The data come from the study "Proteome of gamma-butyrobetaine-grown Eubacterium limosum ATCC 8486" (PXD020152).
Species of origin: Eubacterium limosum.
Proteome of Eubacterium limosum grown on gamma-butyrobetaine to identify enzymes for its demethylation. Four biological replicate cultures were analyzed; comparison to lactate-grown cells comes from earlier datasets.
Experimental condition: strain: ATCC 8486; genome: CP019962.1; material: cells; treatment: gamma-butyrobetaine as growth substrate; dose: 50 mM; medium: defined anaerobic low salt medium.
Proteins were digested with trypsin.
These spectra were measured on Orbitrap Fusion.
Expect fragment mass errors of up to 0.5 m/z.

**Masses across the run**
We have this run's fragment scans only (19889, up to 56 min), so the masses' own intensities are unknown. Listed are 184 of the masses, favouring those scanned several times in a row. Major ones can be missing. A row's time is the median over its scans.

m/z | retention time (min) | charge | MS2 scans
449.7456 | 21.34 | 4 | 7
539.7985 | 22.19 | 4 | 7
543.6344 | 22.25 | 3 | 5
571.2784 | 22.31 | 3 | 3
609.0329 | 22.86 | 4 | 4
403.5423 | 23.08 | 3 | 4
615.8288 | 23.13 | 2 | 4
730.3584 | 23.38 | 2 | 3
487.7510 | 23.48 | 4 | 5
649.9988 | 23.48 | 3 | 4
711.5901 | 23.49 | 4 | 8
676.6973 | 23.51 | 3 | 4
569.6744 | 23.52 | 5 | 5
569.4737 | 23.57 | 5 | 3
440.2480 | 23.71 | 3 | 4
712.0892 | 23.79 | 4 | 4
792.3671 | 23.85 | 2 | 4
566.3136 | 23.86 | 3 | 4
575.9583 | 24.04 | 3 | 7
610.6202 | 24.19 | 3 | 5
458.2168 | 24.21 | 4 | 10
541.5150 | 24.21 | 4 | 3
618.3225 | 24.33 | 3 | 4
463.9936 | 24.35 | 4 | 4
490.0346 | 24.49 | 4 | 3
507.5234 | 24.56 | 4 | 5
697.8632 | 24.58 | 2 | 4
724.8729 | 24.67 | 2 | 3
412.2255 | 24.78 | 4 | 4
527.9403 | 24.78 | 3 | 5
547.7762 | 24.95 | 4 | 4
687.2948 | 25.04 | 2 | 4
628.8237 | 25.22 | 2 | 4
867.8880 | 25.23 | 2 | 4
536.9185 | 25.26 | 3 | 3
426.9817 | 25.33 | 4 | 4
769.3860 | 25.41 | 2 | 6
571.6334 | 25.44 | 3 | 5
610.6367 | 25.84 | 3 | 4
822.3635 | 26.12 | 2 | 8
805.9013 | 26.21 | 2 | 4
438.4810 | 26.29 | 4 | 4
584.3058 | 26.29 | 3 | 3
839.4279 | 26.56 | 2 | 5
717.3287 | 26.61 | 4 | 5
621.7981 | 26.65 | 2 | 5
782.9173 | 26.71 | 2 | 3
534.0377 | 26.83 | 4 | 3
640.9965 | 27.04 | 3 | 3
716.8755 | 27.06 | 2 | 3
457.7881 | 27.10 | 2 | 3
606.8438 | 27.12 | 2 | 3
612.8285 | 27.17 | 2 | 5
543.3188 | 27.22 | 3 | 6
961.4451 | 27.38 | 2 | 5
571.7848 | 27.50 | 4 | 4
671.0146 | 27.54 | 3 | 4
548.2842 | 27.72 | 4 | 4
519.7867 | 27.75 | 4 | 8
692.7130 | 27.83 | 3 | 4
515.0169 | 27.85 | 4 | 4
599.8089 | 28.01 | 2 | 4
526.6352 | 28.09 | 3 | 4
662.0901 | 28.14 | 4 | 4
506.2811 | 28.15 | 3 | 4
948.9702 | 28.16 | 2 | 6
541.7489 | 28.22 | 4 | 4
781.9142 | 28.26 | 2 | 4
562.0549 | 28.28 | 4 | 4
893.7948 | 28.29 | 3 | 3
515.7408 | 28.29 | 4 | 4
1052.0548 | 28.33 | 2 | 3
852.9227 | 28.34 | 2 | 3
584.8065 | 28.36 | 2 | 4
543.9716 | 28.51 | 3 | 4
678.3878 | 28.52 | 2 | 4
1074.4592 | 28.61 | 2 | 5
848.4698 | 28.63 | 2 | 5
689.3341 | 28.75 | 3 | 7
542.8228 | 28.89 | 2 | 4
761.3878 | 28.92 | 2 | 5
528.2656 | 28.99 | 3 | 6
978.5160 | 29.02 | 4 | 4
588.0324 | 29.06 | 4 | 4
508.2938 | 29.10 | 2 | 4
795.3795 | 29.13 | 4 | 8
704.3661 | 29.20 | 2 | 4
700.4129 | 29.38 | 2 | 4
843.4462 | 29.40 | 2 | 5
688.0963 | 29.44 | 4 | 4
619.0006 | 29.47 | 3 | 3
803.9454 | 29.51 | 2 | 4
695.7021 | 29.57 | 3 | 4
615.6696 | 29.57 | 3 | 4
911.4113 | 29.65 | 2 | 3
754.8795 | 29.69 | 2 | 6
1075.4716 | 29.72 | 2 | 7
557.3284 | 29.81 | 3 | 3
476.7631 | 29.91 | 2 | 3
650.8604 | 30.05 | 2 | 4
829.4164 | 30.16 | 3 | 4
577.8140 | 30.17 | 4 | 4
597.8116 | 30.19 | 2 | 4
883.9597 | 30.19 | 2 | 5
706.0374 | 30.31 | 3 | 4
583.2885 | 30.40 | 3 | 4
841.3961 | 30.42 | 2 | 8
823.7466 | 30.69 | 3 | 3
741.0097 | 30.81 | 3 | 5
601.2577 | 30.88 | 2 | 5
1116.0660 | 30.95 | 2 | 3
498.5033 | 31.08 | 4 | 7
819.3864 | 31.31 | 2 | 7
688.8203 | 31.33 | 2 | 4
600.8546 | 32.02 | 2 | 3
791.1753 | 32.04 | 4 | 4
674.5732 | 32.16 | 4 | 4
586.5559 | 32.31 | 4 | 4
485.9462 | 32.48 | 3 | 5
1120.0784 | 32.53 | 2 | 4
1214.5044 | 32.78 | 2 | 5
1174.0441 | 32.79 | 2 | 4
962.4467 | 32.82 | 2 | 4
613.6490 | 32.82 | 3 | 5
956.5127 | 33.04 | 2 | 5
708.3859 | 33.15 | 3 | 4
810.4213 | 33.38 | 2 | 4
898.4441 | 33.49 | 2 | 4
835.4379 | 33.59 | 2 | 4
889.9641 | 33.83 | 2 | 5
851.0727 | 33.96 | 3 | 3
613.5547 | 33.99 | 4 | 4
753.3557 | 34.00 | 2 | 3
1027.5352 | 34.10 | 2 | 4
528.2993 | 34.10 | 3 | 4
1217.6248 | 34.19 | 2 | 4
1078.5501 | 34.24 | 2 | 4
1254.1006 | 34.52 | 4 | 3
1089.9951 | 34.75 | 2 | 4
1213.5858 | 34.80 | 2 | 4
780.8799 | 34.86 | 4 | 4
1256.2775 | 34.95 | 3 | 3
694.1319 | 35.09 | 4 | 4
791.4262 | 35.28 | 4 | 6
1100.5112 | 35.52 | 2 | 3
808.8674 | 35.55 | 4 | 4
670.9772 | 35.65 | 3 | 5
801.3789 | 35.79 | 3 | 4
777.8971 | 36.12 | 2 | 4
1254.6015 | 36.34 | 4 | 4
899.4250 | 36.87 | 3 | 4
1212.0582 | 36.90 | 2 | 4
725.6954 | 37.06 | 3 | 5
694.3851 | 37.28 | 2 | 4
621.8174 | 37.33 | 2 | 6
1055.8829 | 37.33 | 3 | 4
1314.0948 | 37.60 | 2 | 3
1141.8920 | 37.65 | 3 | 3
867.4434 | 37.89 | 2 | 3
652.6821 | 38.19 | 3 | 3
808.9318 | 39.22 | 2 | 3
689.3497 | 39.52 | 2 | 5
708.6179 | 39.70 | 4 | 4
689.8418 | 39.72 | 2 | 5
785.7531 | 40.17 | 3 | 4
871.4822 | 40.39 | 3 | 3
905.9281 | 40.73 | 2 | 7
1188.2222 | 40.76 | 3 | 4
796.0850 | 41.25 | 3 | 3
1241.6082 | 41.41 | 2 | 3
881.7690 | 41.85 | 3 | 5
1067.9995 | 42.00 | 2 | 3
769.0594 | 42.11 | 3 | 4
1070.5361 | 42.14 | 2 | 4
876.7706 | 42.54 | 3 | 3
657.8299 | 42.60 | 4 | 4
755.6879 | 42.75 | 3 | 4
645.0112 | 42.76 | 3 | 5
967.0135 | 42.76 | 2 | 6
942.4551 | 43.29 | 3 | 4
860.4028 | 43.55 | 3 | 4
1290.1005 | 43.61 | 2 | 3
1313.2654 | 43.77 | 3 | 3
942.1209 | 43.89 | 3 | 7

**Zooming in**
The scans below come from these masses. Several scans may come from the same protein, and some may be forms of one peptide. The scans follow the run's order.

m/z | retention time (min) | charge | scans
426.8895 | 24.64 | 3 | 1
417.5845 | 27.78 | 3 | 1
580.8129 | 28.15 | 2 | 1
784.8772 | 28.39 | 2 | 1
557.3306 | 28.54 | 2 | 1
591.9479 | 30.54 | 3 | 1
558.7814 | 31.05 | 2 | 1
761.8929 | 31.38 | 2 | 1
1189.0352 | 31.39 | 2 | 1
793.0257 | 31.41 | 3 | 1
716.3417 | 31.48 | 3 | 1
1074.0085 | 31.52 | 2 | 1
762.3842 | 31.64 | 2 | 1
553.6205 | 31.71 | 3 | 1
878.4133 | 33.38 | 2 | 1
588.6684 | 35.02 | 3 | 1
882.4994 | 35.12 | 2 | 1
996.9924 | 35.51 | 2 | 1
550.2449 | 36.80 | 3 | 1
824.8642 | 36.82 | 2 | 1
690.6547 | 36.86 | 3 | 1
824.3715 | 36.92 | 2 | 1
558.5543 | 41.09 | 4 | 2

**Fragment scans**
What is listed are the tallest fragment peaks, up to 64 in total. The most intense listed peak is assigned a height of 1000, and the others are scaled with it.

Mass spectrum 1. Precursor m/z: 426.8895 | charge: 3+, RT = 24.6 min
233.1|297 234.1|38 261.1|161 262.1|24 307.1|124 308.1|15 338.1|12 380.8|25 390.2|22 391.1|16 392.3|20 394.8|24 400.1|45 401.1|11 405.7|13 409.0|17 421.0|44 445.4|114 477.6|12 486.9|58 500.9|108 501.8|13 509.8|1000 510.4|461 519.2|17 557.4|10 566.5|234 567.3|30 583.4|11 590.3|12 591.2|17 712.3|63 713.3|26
Proposed peptides:
1) FLETIRPDC[+57.0215]K, 99%
Protein: 5-formyltetrahydrofolate cyclo-ligase (B2M23_00235, A0AAC9QR72)
Ion assignments: 509.8 y8(2+), 233.1 a2, 566.5 y9(2+), 261.1 b2, 307.1 y2, 445.4 y7(2+), 500.9 y8-H2O(2+), 486.9 b8(2+), 380.8 b6(2+), 394.8 y6(2+), 390.2 b3

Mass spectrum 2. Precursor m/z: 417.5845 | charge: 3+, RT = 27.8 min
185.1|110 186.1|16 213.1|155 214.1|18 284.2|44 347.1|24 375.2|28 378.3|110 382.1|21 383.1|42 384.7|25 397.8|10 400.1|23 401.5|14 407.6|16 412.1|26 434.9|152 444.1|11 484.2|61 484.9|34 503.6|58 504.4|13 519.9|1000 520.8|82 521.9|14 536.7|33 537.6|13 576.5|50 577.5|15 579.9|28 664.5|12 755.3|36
Proposed peptides:
1) VLAVIPAGAHFR, 99%
Protein: Uncharacterized protein (PTZ04_15255, A0ABT5URM3)
Ion assignments: 519.9 y10(2+), 213.1 b2, 434.9 y8(2+), 185.1 a2, 378.3 y7(2+), 484.2 y9(2+), 576.5 y11(2+), 284.2 b3, 383.1 b4, 755.3 y7, 384.7 y11(3+)

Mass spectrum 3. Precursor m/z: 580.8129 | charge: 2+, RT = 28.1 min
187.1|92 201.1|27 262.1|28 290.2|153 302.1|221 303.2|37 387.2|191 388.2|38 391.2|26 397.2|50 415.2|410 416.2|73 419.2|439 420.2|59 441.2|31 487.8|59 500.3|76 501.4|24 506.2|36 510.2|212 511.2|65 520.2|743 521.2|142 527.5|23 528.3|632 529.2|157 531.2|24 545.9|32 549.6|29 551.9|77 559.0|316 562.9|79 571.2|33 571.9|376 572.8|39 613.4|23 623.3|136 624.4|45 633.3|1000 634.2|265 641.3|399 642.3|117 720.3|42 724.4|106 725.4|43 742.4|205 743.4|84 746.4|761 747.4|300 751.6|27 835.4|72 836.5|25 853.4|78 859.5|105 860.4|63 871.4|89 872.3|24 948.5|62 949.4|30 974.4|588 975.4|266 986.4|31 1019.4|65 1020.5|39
Proposed peptides:
1) SVDIIITEDR, 99%
Protein: 5-formyltetrahydrofolate cyclo-ligase (B2M23_00235, A0AAC9QR72)
Ion assignments: 633.3 y5, 746.4 y6, 520.2 y4, 528.3 b5, 974.4 y8, 419.2 y3, 415.2 b4, 641.3 b6, 571.9 precursor-H2O(2+), 747.4 y6 isotope, 975.4 y8 isotope, 634.2 y5 isotope, 302.1 b3, 510.2 b5-H2O, 742.4 b7, 387.2 a4, 529.2 b5 isotope, 290.2 y2, 521.2 y4 isotope, 623.3 b6-H2O, 642.3 b6 isotope, 724.4 b7-H2O, 859.5 y7, 187.1 b2, 871.4 b8, 743.4 b7 isotope, 853.4 b8-H2O, 500.3 a5, 416.2 b4 isotope, 511.2 b5-H2O isotope, 860.4 y7 isotope, 487.8 y8(2+), 420.2 y3 isotope, 397.2 b4-H2O, 624.4 b6-H2O isotope, 725.4 b7-H2O isotope, 986.4 b9, 872.3 b8 isotope

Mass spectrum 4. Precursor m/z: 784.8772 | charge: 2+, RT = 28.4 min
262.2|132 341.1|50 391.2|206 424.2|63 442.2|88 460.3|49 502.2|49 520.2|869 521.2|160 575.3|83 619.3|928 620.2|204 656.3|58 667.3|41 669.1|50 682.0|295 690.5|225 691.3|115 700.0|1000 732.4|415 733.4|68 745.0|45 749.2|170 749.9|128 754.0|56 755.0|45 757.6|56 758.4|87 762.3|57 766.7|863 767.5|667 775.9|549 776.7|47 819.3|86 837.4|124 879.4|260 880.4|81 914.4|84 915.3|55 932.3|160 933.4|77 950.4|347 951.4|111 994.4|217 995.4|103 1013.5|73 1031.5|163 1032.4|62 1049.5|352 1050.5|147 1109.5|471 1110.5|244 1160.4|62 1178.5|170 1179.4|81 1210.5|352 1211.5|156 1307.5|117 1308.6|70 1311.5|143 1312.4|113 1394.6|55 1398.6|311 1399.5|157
Proposed peptides:
1) AVSTTDDFIVEESR, 99%
Protein: FAD/NAD(P)-binding oxidoreductase (B2M23_01860, A0AAC9QRF2)
Ion assignments: 700.0 y12(2+), 619.3 y5, 520.2 y4, 775.9 precursor-H2O(2+), 1109.5 y9, 732.4 y6, 1049.5 b10, 1210.5 y10, 950.4 b9, 1398.6 y12, 879.4 y7, 1110.5 y9 isotope, 994.4 y8, 391.2 y3, 620.2 y5 isotope, 1178.5 b11, 1031.5 b10-H2O, 932.3 b9-H2O, 521.2 y4 isotope, 1399.5 y12 isotope, 1211.5 y10 isotope, 1050.5 b10 isotope, 1311.5 y11, 262.2 y2, 837.4 b8, 1307.5 b12, 1312.4 y11 isotope, 951.4 b9 isotope, 995.4 y8 isotope, 442.2 b5-H2O, 819.3 b8-H2O, 575.3 b6, 880.4 y7 isotope, 1179.4 b11 isotope, 933.4 b9-H2O isotope, 1308.6 b12 isotope, 733.4 y6 isotope, 1032.4 b10-H2O isotope, 1160.4 b11-H2O, 656.3 y11(2+), 1394.6 b13, 341.1 b4-H2O, 502.2 y4-H2O, 460.3 b5

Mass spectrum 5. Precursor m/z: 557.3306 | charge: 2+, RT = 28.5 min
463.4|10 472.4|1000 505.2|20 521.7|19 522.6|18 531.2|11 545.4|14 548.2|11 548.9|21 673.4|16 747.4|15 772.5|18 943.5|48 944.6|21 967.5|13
Proposed peptides:
1) GIPVTTIDGIK, 90%
Protein: FAD/NAD(P)-binding oxidoreductase (B2M23_01860, A0AAC9QRF2)
Ion assignments: 472.4 y9(2+), 943.5 y9, 944.6 y9 isotope

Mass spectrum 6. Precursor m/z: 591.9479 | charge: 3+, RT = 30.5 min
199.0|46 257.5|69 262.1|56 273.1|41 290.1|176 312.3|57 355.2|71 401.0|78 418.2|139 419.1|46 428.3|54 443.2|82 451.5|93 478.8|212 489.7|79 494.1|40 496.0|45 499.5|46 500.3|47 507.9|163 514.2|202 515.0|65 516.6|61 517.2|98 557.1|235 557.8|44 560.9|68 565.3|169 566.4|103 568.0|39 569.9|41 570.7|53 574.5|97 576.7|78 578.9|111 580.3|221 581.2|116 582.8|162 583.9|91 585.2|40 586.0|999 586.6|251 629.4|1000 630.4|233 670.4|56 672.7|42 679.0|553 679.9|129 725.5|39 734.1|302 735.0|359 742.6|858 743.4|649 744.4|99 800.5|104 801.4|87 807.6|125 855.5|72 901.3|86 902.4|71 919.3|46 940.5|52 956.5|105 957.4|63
Proposed peptides:
1) C[+57.0215]EQVTEATILDAMHR, 99%
Protein: FAD/NAD(P)-binding oxidoreductase (B2M23_01860, A0AAC9QRF2)
Ion assignments: 629.4 y5 or y11(2+), 586.0 precursor-H2O(3+), 742.6 y6 or y13(2+), 679.0 y12(2+), 734.1 y13-H2O(2+), 478.8 y8(2+), 514.2 y4, 290.1 b2, 507.9 b9-H2O(2+), 418.2 b3, 807.6 y14(2+), 578.9 y10(2+), 956.5 y8, 800.5 b14(2+), 517.2 b4, 451.5 b8-H2O(2+), 901.3 b8-H2O, 443.2 y3, 855.5 y7, 957.4 y8 isotope, 312.3 y2, 262.1 a2, 428.3 y7(2+), 419.1 b3 isotope, 919.3 b8

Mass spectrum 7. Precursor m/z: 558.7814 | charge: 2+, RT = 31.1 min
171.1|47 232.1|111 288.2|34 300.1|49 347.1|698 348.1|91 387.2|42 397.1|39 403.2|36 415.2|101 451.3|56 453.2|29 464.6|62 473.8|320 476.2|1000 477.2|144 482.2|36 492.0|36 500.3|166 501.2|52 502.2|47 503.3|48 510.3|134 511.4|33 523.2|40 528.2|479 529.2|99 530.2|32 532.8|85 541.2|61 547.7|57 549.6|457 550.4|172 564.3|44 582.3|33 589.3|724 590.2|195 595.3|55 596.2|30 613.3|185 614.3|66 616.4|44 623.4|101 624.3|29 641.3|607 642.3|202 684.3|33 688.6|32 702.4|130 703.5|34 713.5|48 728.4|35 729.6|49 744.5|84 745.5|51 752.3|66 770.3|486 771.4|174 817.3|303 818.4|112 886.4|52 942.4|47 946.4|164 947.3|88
Proposed peptides:
1) GLEDLLEN[+0.9840]GR, 98%
Protein: FAD/NAD(P)-binding oxidoreductase (B2M23_01860, A0AAC9QRF2)
Ion assignments: 476.2 y4, 589.3 y5, 347.1 y3, 641.3 b6, 770.3 b7, 528.2 b5, 549.6 precursor-H2O(2+), 473.8 y8(2+), 817.3 y7, 642.3 b6 isotope, 590.2 y5 isotope, 613.3 a6, 771.4 b7 isotope, 500.3 a5, 946.4 y8, 477.2 y4 isotope, 510.3 b5-H2O, 702.4 y6, 818.4 y7 isotope, 232.1 y2, 623.4 b6-H2O, 415.2 b4, 529.2 b5 isotope, 947.3 y8 isotope, 752.3 b7-H2O, 300.1 b3, 171.1 b2, 942.4 b9, 387.2 a4, 397.1 b4-H2O, 703.5 y6 isotope, 511.4 b5-H2O isotope, 684.3 y6-H2O, 624.3 b6-H2O isotope

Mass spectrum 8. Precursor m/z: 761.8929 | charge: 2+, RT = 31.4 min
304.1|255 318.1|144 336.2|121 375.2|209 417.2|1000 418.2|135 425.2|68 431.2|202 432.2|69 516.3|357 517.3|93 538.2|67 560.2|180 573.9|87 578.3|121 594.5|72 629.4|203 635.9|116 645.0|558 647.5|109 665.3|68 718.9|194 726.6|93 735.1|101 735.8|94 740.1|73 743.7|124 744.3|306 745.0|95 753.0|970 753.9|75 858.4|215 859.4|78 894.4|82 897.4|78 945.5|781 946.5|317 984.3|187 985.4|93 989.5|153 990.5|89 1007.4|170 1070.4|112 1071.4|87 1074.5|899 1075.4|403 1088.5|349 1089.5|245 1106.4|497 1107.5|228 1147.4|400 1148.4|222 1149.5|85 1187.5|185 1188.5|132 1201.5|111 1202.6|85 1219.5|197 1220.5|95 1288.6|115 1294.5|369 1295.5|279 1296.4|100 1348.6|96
Proposed peptides:
1) SFTIESNDLVIER, 99%
Protein: GTP cyclohydrolase 1 (folE, A0AAC9QUA1)
Ion assignments: 417.2 y3, 753.0 precursor-H2O(2+), 1074.5 y9, 945.5 y8, 645.0 y11(2+), 1106.4 b10, 1075.4 y9 isotope, 516.3 y4, 1088.5 b10-H2O, 946.5 y8 isotope, 744.3 y6, 304.1 y2, 1107.5 b10 isotope, 858.4 y7, 629.4 y5, 431.2 b4-H2O, 1219.5 b11, 1187.5 y10, 560.2 b5-H2O, 1007.4 b9, 989.5 b9-H2O, 318.1 b3-H2O, 418.2 y3 isotope, 1188.5 y10 isotope, 336.2 b3, 578.3 b5, 1288.6 y11, 1201.5 b11-H2O, 1348.6 b12, 1220.5 b11 isotope, 517.3 y4 isotope, 990.5 b9-H2O isotope, 894.4 b8, 859.4 y7 isotope, 594.5 y10(2+), 665.3 b6, 538.2 y9(2+)

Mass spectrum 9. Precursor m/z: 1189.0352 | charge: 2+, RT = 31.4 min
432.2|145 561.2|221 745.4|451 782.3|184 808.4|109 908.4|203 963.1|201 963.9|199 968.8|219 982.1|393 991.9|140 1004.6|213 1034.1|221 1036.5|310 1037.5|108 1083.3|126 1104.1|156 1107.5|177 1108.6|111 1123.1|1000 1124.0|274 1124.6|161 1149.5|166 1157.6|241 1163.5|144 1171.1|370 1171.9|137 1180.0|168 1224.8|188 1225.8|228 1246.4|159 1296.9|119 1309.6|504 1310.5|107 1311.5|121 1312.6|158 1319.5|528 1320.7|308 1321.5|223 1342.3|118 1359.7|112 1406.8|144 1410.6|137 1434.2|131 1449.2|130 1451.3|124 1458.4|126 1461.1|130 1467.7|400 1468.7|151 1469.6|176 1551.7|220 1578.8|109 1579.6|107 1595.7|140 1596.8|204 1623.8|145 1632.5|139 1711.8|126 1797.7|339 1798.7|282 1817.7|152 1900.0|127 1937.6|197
Proposed peptides:
1) APYFTSDQGTSDAQYAIEAADR, 99%
Protein: DUF1906 domain-containing protein (B2M23_03420, A0AAC9W274)
Ion assignments: 1309.6 y12, 745.4 y7, 1467.7 y14, 1797.7 y17, 1036.5 y9, 1798.7 y17 isotope, 561.2 y5, 908.4 y8, 782.3 b7, 1107.5 y10, 1469.6 b14, 1180.0 precursor-H2O(2+), 1468.7 y14 isotope, 432.2 y4, 1595.7 y15, 1410.6 y13, 1108.6 y10 isotope, 1037.5 y9 isotope, 1310.5 y12 isotope

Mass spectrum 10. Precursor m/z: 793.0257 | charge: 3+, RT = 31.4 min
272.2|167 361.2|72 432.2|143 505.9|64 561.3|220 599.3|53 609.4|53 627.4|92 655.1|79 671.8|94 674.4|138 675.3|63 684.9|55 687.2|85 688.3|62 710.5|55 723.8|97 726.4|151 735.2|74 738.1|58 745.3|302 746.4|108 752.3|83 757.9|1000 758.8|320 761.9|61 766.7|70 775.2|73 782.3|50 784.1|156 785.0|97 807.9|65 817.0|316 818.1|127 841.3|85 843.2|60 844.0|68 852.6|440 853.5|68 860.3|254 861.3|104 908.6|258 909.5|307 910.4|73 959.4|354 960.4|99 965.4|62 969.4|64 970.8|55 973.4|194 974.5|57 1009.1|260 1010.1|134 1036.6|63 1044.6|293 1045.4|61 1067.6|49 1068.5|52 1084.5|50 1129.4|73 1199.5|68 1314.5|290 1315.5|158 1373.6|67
Same neutral mass as scan 9, at another charge and at about the same time. Recurring here: scan 9's b7, y4, y5, y7 and y9.
Proposed peptides:
1) APYFTSDQGTSDAQYAIEAADR, 90%
Protein: DUF1906 domain-containing protein (B2M23_03420, A0AAC9W274)
Ion assignments: 852.6 b16(2+), 817.0 b15(2+), 745.3 y7, 1044.6 b20(2+), 1009.1 b19(2+), 908.6 y8 or b17(2+), 561.3 y5, 973.4 b18(2+), 272.2 y2-H2O or y5-H2O(2+), 726.4 b14-H2O(2+), 432.2 y4, 674.4 y6, 746.4 y7 isotope, 361.2 y3, 807.9 b15-H2O(2+), 675.3 y6 isotope, 1036.6 y9, 1068.5 b10, 782.3 b7

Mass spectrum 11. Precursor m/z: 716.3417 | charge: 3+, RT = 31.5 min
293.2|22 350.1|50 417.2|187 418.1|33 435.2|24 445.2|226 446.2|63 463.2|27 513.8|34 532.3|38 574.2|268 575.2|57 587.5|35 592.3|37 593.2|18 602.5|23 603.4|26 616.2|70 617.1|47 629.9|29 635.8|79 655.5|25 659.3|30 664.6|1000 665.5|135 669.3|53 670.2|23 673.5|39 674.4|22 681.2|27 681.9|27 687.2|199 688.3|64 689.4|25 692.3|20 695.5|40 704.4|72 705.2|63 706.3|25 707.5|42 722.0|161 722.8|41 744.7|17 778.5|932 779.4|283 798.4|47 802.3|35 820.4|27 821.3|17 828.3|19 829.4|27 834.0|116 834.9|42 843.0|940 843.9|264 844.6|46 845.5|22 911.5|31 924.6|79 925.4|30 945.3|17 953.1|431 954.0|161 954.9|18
Proposed peptides:
1) ELGYEIDPGFDIEHSGVNR, 99%
Protein: FAD/NAD(P)-binding oxidoreductase (B2M23_01860, A0AAC9QRF2)
Ion assignments: 664.6 y12(2+), 843.0 y15(2+), 778.5 y14(2+), 953.1 y17(2+), 574.2 b5-H2O, 445.2 y4, 687.2 b6-H2O, 722.0 y13(2+), 834.0 y15-H2O(2+), 924.6 y16(2+), 688.3 b6-H2O isotope, 446.2 y4 isotope, 575.2 b5-H2O isotope, 669.3 y6, 798.4 y7, 532.3 y5, 592.3 b5, 802.3 b7-H2O, 911.5 y8, 820.4 b7, 463.2 b4, 670.2 y6 isotope, 593.2 b5 isotope, 821.3 b7 isotope

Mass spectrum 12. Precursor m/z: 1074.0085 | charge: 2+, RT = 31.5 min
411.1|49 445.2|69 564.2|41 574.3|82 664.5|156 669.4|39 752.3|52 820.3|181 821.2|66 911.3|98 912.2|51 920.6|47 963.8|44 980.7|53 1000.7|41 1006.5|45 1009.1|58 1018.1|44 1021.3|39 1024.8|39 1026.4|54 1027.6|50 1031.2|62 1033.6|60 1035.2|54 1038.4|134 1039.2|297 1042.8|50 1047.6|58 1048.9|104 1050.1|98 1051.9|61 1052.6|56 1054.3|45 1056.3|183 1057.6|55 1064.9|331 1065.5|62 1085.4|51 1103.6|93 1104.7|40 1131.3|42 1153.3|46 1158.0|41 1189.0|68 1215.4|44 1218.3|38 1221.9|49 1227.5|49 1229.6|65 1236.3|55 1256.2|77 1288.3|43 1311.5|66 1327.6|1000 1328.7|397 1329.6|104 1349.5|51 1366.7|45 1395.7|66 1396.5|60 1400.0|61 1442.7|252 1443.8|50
The same neutral mass as scan 11, in a different charge state and at about the same time. Shared peaks include scan 11's b7, y6, y8 and y12(2+).
Proposed peptides:
1) ELGYEIDPGFDIEHSGVNR, 90%
Protein: FAD/NAD(P)-binding oxidoreductase (B2M23_01860, A0AAC9QRF2)
Ion assignments: 1327.6 y12, 1328.7 y12 isotope, 1064.9 precursor-H2O(2+), 1442.7 y13, 820.3 b7, 664.5 y12(2+), 911.3 y8, 574.3 b5-H2O, 821.2 b7 isotope, 1026.4 y9, 1349.5 b12, 912.2 y8 isotope, 1443.8 y13 isotope, 564.2 a5, 669.4 y6

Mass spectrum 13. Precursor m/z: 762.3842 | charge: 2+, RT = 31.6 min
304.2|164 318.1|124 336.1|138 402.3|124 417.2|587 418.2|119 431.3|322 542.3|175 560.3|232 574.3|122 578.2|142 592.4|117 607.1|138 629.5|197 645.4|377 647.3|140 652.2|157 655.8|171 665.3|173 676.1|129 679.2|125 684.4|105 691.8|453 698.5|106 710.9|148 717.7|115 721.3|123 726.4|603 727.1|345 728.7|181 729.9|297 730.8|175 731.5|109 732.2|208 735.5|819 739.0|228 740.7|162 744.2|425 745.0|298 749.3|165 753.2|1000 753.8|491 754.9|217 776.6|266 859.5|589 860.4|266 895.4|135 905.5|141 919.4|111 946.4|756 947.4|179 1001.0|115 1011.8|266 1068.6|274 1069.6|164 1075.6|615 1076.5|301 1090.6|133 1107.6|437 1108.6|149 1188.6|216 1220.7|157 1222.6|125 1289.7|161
Compared with scan 8, this peptide measures about 0.98 Da heavier. Recurring here: that scan's b3, b5, b6, y2, y3, y5, y6 and y11(2+).
Proposed peptides:
1) SFTIESN[+0.9840]DLVIER, 98%
Protein: GTP cyclohydrolase 1 (folE, A0AAC9QUA1)
Ion assignments: 753.2 precursor-H2O(2+), 946.4 y8, 1075.6 y9, 859.5 y7, 417.2 y3, 1107.6 b10, 744.2 y6, 645.4 y11(2+), 431.3 b4-H2O, 1076.5 y9 isotope, 860.4 y7 isotope, 560.3 b5-H2O, 1188.6 y10, 629.5 y5, 947.4 y8 isotope, 665.3 b6, 304.2 y2, 1289.7 y11, 1220.7 b11, 1108.6 b10 isotope, 578.2 b5, 647.3 b6-H2O, 336.1 b3, 895.4 b8, 318.1 b3-H2O, 418.2 y3 isotope

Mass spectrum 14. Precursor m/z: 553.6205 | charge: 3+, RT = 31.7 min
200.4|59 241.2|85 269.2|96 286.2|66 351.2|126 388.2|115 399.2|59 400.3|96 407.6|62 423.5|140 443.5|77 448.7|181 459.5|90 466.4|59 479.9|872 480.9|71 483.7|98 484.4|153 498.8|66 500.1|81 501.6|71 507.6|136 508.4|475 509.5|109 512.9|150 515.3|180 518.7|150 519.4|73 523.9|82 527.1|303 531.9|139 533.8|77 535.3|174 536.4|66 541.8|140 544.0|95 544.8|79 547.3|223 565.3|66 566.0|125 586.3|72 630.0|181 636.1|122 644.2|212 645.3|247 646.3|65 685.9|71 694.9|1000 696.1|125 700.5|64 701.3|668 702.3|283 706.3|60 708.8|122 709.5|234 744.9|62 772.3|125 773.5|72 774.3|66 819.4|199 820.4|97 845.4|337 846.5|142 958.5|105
Proposed peptides:
1) AVTM[+15.9949]LIEAIGEDPQR, 99%
Protein: GTP cyclohydrolase 1 (folE, A0AAC9QUA1)
Ion assignments: 479.9 b9(2+), 701.3 y6, 508.4 b10(2+), 845.4 b8, 702.3 y6 isotope, 645.3 b6, 644.2 y5, 515.3 y4, 846.5 b8 isotope, 351.2 y6(2+), 388.2 b7(2+), 958.5 b9, 400.3 y3, 286.2 y2-NH3, 774.3 b7, 646.3 b6 isotope, 407.6 y7(2+), 744.9 y13(2+)

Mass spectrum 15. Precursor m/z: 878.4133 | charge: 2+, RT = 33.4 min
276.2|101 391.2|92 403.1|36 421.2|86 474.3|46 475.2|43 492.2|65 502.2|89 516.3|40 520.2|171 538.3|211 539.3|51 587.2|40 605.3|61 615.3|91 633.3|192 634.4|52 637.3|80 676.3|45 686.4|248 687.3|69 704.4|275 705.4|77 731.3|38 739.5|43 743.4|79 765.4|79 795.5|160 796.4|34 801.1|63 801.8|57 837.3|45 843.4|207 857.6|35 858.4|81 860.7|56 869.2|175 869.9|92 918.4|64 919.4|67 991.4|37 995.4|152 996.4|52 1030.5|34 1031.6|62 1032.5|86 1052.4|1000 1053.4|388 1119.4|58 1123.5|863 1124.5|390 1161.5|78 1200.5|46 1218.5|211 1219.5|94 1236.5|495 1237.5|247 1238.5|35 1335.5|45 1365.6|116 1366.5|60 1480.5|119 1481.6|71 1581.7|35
Proposed peptides:
1) TGFDVIAGDDQVFDTR, 99%
Protein: FAD/NAD(P)-binding oxidoreductase (B2M23_01860, A0AAC9QRF2)
Ion assignments: 1052.4 y9, 1123.5 y10, 1236.5 y11, 1124.5 y10 isotope, 1053.4 y9 isotope, 704.4 b7, 686.4 b7-H2O, 1237.5 y11 isotope, 538.3 y4, 1218.5 b12, 633.3 b6, 869.2 precursor-H2O(2+), 520.2 b5, 995.4 y8, 1480.5 b14, 1365.6 b13, 276.2 y2, 1219.5 b12 isotope, 391.2 y3, 615.3 b6-H2O, 502.2 b5-H2O, 421.2 b4, 858.4 b9-H2O, 637.3 y5, 743.4 b8-H2O, 765.4 y6, 705.4 b7 isotope, 1481.6 b14 isotope, 492.2 a5, 605.3 a6, 1366.5 b13 isotope, 1119.4 b11, 996.4 y8 isotope, 634.4 b6 isotope, 539.3 y4 isotope, 1200.5 b12-H2O, 1335.5 y12, 676.3 a7, 991.4 b10, 403.1 b4-H2O, 1581.7 b15

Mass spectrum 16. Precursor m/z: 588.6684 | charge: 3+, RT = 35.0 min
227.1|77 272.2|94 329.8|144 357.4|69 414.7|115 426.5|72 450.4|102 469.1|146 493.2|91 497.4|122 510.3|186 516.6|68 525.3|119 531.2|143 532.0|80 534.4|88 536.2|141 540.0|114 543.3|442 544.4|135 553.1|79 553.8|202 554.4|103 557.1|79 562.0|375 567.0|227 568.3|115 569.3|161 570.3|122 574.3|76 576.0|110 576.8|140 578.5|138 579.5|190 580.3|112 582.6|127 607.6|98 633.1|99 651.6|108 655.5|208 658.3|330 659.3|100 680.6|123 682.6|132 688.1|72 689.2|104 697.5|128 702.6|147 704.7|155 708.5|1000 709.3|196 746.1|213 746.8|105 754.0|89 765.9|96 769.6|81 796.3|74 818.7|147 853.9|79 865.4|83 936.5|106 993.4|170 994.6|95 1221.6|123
Proposed peptides:
1) ILLLDEPAAGLDPVATR, 99%
Protein: ABC transporter (B2M23_01025, A0AAC9QR76)
Ion assignments: 543.3 y5, 658.3 y6, 553.8 b11(2+), 993.4 b10, 469.1 b9(2+), 329.8 y6(2+), 544.4 y5 isotope, 697.5 b6, 1221.6 b12, 497.4 b10(2+), 525.3 y5-H2O or y11-H2O(2+), 414.7 y8(2+), 568.3 b5, 936.5 b9, 450.4 y9(2+), 659.3 y6 isotope, 994.6 b10 isotope, 272.2 y5(2+), 534.4 y11(2+), 865.4 b8, 769.6 y15(2+), 227.1 b2

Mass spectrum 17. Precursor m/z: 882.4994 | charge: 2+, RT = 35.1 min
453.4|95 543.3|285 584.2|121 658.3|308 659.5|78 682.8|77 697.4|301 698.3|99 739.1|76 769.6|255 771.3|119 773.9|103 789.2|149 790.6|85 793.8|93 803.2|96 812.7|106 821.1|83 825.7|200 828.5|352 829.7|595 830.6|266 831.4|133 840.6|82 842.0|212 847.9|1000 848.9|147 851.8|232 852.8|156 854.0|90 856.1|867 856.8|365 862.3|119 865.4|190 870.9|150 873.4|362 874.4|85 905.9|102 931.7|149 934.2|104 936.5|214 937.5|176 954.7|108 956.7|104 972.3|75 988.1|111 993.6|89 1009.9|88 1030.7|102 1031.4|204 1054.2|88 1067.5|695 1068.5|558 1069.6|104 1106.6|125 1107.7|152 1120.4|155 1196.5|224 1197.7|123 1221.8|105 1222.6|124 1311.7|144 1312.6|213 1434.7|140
Same neutral mass as scan 16, at another charge and at about the same time. The peaks in common include scan 16's b6, b8, b9, b10, b12, y5, y6 and y15(2+).
Proposed peptides:
1) ILLLDEPAAGLDPVATR, 99%
Protein: ABC transporter (B2M23_01025, A0AAC9QR76)
Ion assignments: 1067.5 y11, 1068.5 y11 isotope, 873.4 precursor-H2O(2+), 828.5 y8, 658.3 y6, 697.4 b6, 543.3 y5, 769.6 y15(2+), 1196.5 y12, 936.5 b9, 865.4 b8, 1311.7 y13, 1106.6 b11, 1197.7 y12 isotope, 771.3 y7, 1221.8 b12, 698.3 b6 isotope, 453.4 b4, 993.6 b10

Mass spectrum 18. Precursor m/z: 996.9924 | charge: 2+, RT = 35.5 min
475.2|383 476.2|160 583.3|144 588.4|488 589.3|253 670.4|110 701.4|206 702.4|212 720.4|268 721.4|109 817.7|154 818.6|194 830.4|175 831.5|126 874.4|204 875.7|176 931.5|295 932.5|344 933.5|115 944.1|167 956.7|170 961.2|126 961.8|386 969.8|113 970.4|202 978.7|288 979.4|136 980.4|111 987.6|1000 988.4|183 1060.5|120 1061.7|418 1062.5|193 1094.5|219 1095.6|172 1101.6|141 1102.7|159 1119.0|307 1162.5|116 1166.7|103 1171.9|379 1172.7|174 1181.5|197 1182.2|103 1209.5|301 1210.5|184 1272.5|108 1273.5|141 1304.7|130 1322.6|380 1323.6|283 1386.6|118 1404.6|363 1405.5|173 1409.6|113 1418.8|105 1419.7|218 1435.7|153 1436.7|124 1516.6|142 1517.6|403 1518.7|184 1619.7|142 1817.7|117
Proposed peptides:
1) EIDAQIIDNFIHSDAYK isolated at M+1, 99%
Protein: 5-formyltetrahydrofolate cyclo-ligase (B2M23_00235, A0AAC9QR72)
Ion assignments: 987.6 precursor-H2O(2+), 1322.6 y11, 1209.5 y10, 1323.6 y11 isotope, 720.4 y6, 1094.5 y9, 702.4 y6-H2O, 1210.5 y10 isotope, 875.7 y15(2+), 1095.6 y9 isotope, 1435.7 y12, 583.3 y5, 1304.7 y11-H2O, 1436.7 y12 isotope, 1409.6 b12, 670.4 b6, 721.4 y6 isotope, 1272.5 b11, 1418.8 y12-NH3

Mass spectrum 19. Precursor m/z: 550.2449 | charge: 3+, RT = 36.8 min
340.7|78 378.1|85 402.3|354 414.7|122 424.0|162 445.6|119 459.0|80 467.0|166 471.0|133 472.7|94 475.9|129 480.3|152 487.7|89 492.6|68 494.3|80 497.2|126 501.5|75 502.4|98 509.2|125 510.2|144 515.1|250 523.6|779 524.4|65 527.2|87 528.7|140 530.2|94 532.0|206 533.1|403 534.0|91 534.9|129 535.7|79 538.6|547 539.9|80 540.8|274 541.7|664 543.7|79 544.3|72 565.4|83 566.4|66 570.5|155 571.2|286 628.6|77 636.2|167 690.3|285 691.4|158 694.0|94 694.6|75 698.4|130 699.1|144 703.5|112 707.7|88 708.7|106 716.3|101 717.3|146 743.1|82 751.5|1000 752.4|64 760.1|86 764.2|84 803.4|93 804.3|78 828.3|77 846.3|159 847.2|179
Proposed peptides:
1) NEIVAYIEAHMN[+0.9840]DE, 95%
Protein: FAD/NAD(P)-binding oxidoreductase (B2M23_01860, A0AAC9QRF2)
Ion assignments: 751.5 b13(2+), 402.3 b7(2+), 690.3 b6, 636.2 b11(2+), 467.0 b8(2+), 846.3 y7, 691.4 b6 isotope, 480.3 y8(2+), 717.3 y6, 509.2 y4, 703.5 y12(2+), 502.4 b9(2+), 694.0 b12(2+), 803.4 b7, 527.2 b5, 378.1 y3, 828.3 y7-H2O, 544.3 precursor-H2O(3+)

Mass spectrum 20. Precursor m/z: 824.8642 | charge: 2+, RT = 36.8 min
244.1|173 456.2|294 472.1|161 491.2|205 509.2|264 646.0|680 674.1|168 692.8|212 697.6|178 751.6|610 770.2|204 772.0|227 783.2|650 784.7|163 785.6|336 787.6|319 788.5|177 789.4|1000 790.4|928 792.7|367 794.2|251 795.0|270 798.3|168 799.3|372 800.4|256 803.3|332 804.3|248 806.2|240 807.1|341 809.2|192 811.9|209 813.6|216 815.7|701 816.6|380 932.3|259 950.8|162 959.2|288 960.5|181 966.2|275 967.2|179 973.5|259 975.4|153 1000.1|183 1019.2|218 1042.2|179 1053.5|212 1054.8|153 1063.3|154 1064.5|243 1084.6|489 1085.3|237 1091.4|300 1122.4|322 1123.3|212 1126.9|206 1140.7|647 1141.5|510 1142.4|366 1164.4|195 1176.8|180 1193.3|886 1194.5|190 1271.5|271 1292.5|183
Proposed peptides:
1) NEIVAYIEAHMN[+0.9840]DE, 90%
Protein: FAD/NAD(P)-binding oxidoreductase (B2M23_01860, A0AAC9QRF2)
Ion assignments: 1193.3 y10, 815.7 precursor-H2O(2+), 646.0 y5, 1140.7 b10, 751.6 b13(2+), 1141.5 b10 isotope, 803.3 b7, 1122.4 y9, 456.2 b4, 959.2 y8, 1271.5 b11, 509.2 y4 or b5-H2O, 932.3 b8, 1123.3 y9 isotope, 491.2 y4-H2O, 1292.5 y11, 244.1 b2

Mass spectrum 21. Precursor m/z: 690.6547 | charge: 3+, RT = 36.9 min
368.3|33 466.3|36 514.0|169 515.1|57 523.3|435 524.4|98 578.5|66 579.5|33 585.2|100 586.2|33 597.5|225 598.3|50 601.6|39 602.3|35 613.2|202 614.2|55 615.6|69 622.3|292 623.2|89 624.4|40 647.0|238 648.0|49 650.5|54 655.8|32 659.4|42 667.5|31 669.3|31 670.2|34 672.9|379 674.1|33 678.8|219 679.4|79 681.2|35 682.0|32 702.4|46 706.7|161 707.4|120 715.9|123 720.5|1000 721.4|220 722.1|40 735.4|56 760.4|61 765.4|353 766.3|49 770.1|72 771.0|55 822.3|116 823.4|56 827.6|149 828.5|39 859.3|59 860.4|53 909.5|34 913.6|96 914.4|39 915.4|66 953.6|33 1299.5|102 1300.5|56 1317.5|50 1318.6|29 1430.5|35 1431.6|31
Proposed peptides:
1) EDGDDVFVHFSSIVGDGFK, 99%
Protein: Cold-shock protein (B2M23_06330, A0AAC9QSY1)
Ion assignments: 720.5 y13(2+), 523.3 y5, 765.4 b14-H2O(2+), 622.3 y6, 647.0 y12(2+), 597.5 y11(2+), 613.2 b6-H2O, 514.0 b5-H2O or y14(3+), 827.6 y15(2+), 715.9 b13-H2O(2+), 822.3 y8, 524.4 y5 isotope, 913.6 y17(2+), 623.2 y6 isotope, 770.1 y14(2+), 859.3 b8-H2O, 735.4 y7, 823.4 y8 isotope, 614.2 b6-H2O isotope, 466.3 y4, 909.5 y9, 368.3 y7(2+)

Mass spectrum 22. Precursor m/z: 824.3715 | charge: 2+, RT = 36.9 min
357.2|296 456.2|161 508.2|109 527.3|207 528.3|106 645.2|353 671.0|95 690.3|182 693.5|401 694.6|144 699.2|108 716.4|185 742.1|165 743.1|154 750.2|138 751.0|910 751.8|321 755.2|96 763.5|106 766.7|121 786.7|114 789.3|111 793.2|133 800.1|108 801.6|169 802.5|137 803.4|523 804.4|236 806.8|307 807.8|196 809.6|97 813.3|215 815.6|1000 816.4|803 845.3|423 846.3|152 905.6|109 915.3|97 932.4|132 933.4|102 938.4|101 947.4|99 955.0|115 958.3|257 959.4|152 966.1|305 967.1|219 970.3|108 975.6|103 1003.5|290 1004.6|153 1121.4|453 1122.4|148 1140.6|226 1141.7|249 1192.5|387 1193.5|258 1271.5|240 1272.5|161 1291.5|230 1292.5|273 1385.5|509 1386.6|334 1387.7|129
Relative to scan 19, this peptide measures about 0.98 Da lighter. The peaks in common include that scan's b5, b6, b7, b12(2+) and b13(2+).
Proposed peptides:
1) NEIVAYIEAHMNDE, 99%
Protein: FAD/NAD(P)-binding oxidoreductase (B2M23_01860, A0AAC9QRF2)
Ion assignments: 815.6 precursor-H2O(2+), 751.0 b13(2+), 803.4 b7, 1385.5 b12, 1121.4 y9, 845.3 y7, 693.5 b12(2+), 1192.5 y10, 645.2 y5, 1386.6 b12 isotope, 357.2 b3, 1003.5 b9, 1193.5 y10 isotope, 958.3 y8, 1271.5 b11, 804.4 b7 isotope, 1291.5 y11, 1140.6 b10, 527.3 b5, 690.3 b6, 456.2 b4, 1272.5 b11 isotope, 1004.6 b9 isotope, 959.4 y8 isotope, 846.3 y7 isotope, 1122.4 y9 isotope, 932.4 b8, 508.2 y4, 699.2 y6-NH3, 915.3 b8-NH3

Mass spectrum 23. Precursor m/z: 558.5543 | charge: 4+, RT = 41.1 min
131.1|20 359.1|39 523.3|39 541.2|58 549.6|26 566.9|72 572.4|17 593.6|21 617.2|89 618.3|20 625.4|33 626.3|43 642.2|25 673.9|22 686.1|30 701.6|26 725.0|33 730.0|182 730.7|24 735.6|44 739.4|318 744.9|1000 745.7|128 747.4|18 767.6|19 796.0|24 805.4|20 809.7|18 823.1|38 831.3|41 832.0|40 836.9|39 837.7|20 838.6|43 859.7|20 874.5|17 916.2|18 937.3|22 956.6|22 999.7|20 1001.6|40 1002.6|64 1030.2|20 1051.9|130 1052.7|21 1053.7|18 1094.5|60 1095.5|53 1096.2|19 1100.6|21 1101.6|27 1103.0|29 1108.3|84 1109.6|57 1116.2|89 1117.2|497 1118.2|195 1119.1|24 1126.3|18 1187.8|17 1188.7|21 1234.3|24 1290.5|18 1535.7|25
Proposed peptides: unknown

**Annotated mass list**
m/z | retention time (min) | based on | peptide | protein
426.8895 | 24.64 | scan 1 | FLETIRPDC[+57.0215]K | 5-formyltetrahydrofolate cyclo-ligase (A0AAC9QR72)
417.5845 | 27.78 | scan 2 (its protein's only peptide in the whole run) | VLAVIPAGAHFR | Uncharacterized protein (A0ABT5URM3) (rests on one peptide)
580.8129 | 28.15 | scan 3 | SVDIIITEDR | 5-formyltetrahydrofolate cyclo-ligase (A0AAC9QR72)
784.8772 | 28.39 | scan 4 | AVSTTDDFIVEESR | FAD/NAD(P)-binding oxidoreductase (A0AAC9QRF2)
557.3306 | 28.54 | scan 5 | GIPVTTIDGIK | FAD/NAD(P)-binding oxidoreductase (A0AAC9QRF2)
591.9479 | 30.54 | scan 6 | C[+57.0215]EQVTEATILDAMHR | FAD/NAD(P)-binding oxidoreductase (A0AAC9QRF2)
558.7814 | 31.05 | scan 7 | GLEDLLEN[+0.9840]GR | FAD/NAD(P)-binding oxidoreductase (A0AAC9QRF2)
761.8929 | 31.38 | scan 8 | SFTIESNDLVIER | folE
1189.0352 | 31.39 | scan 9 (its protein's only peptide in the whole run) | APYFTSDQGTSDAQYAIEAADR | DUF1906 domain-containing protein (A0AAC9W274) (rests on one peptide)
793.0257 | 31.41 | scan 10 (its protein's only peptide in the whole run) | APYFTSDQGTSDAQYAIEAADR | DUF1906 domain-containing protein (A0AAC9W274) (rests on one peptide)
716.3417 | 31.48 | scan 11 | ELGYEIDPGFDIEHSGVNR | FAD/NAD(P)-binding oxidoreductase (A0AAC9QRF2)
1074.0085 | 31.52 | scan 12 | ELGYEIDPGFDIEHSGVNR | FAD/NAD(P)-binding oxidoreductase (A0AAC9QRF2)
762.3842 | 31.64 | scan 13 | SFTIESN[+0.9840]DLVIER | folE
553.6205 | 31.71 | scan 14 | AVTM[+15.9949]LIEAIGEDPQR | folE
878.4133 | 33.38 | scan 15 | TGFDVIAGDDQVFDTR | FAD/NAD(P)-binding oxidoreductase (A0AAC9QRF2)
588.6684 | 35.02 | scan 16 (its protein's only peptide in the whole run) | ILLLDEPAAGLDPVATR | ABC transporter (A0AAC9QR76) (rests on one peptide)
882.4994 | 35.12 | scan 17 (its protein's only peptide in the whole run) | ILLLDEPAAGLDPVATR | ABC transporter (A0AAC9QR76) (rests on one peptide)
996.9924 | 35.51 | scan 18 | EIDAQIIDNFIHSDAYK isolated at M+1 | 5-formyltetrahydrofolate cyclo-ligase (A0AAC9QR72)
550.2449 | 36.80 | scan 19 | NEIVAYIEAHMN[+0.9840]DE | FAD/NAD(P)-binding oxidoreductase (A0AAC9QRF2)
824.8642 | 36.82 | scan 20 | NEIVAYIEAHMN[+0.9840]DE | FAD/NAD(P)-binding oxidoreductase (A0AAC9QRF2)
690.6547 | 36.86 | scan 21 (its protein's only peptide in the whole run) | EDGDDVFVHFSSIVGDGFK | Cold-shock protein (A0AAC9QSY1) (rests on one peptide)
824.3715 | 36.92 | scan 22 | NEIVAYIEAHMNDE | FAD/NAD(P)-binding oxidoreductase (A0AAC9QRF2)
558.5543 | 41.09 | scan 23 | unknown | -

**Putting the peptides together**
- Scans 1, 3 and 18: 3 peptides of 5-formyltetrahydrofolate cyclo-ligase (B2M23_00235, A0AAC9QR72). These scans cover residues 21-37, 142-151 and 173-182 of its 187 residues.
- Scans 4, 5, 6, 7, 11, 12, 15, 19, 20 and 22: 7 peptides of FAD/NAD(P)-binding oxidoreductase (B2M23_01860, A0AAC9QRF2). These scans cover residues 99-108, 180-195, 311-324, 403-428, 454-472 and 476-489 of its 489 residues.
- Scans 8, 13 and 14: 2 peptides of GTP cyclohydrolase 1 (folE, A0AAC9QUA1). These scans cover residues 9-23 and 55-67 of its 186 residues.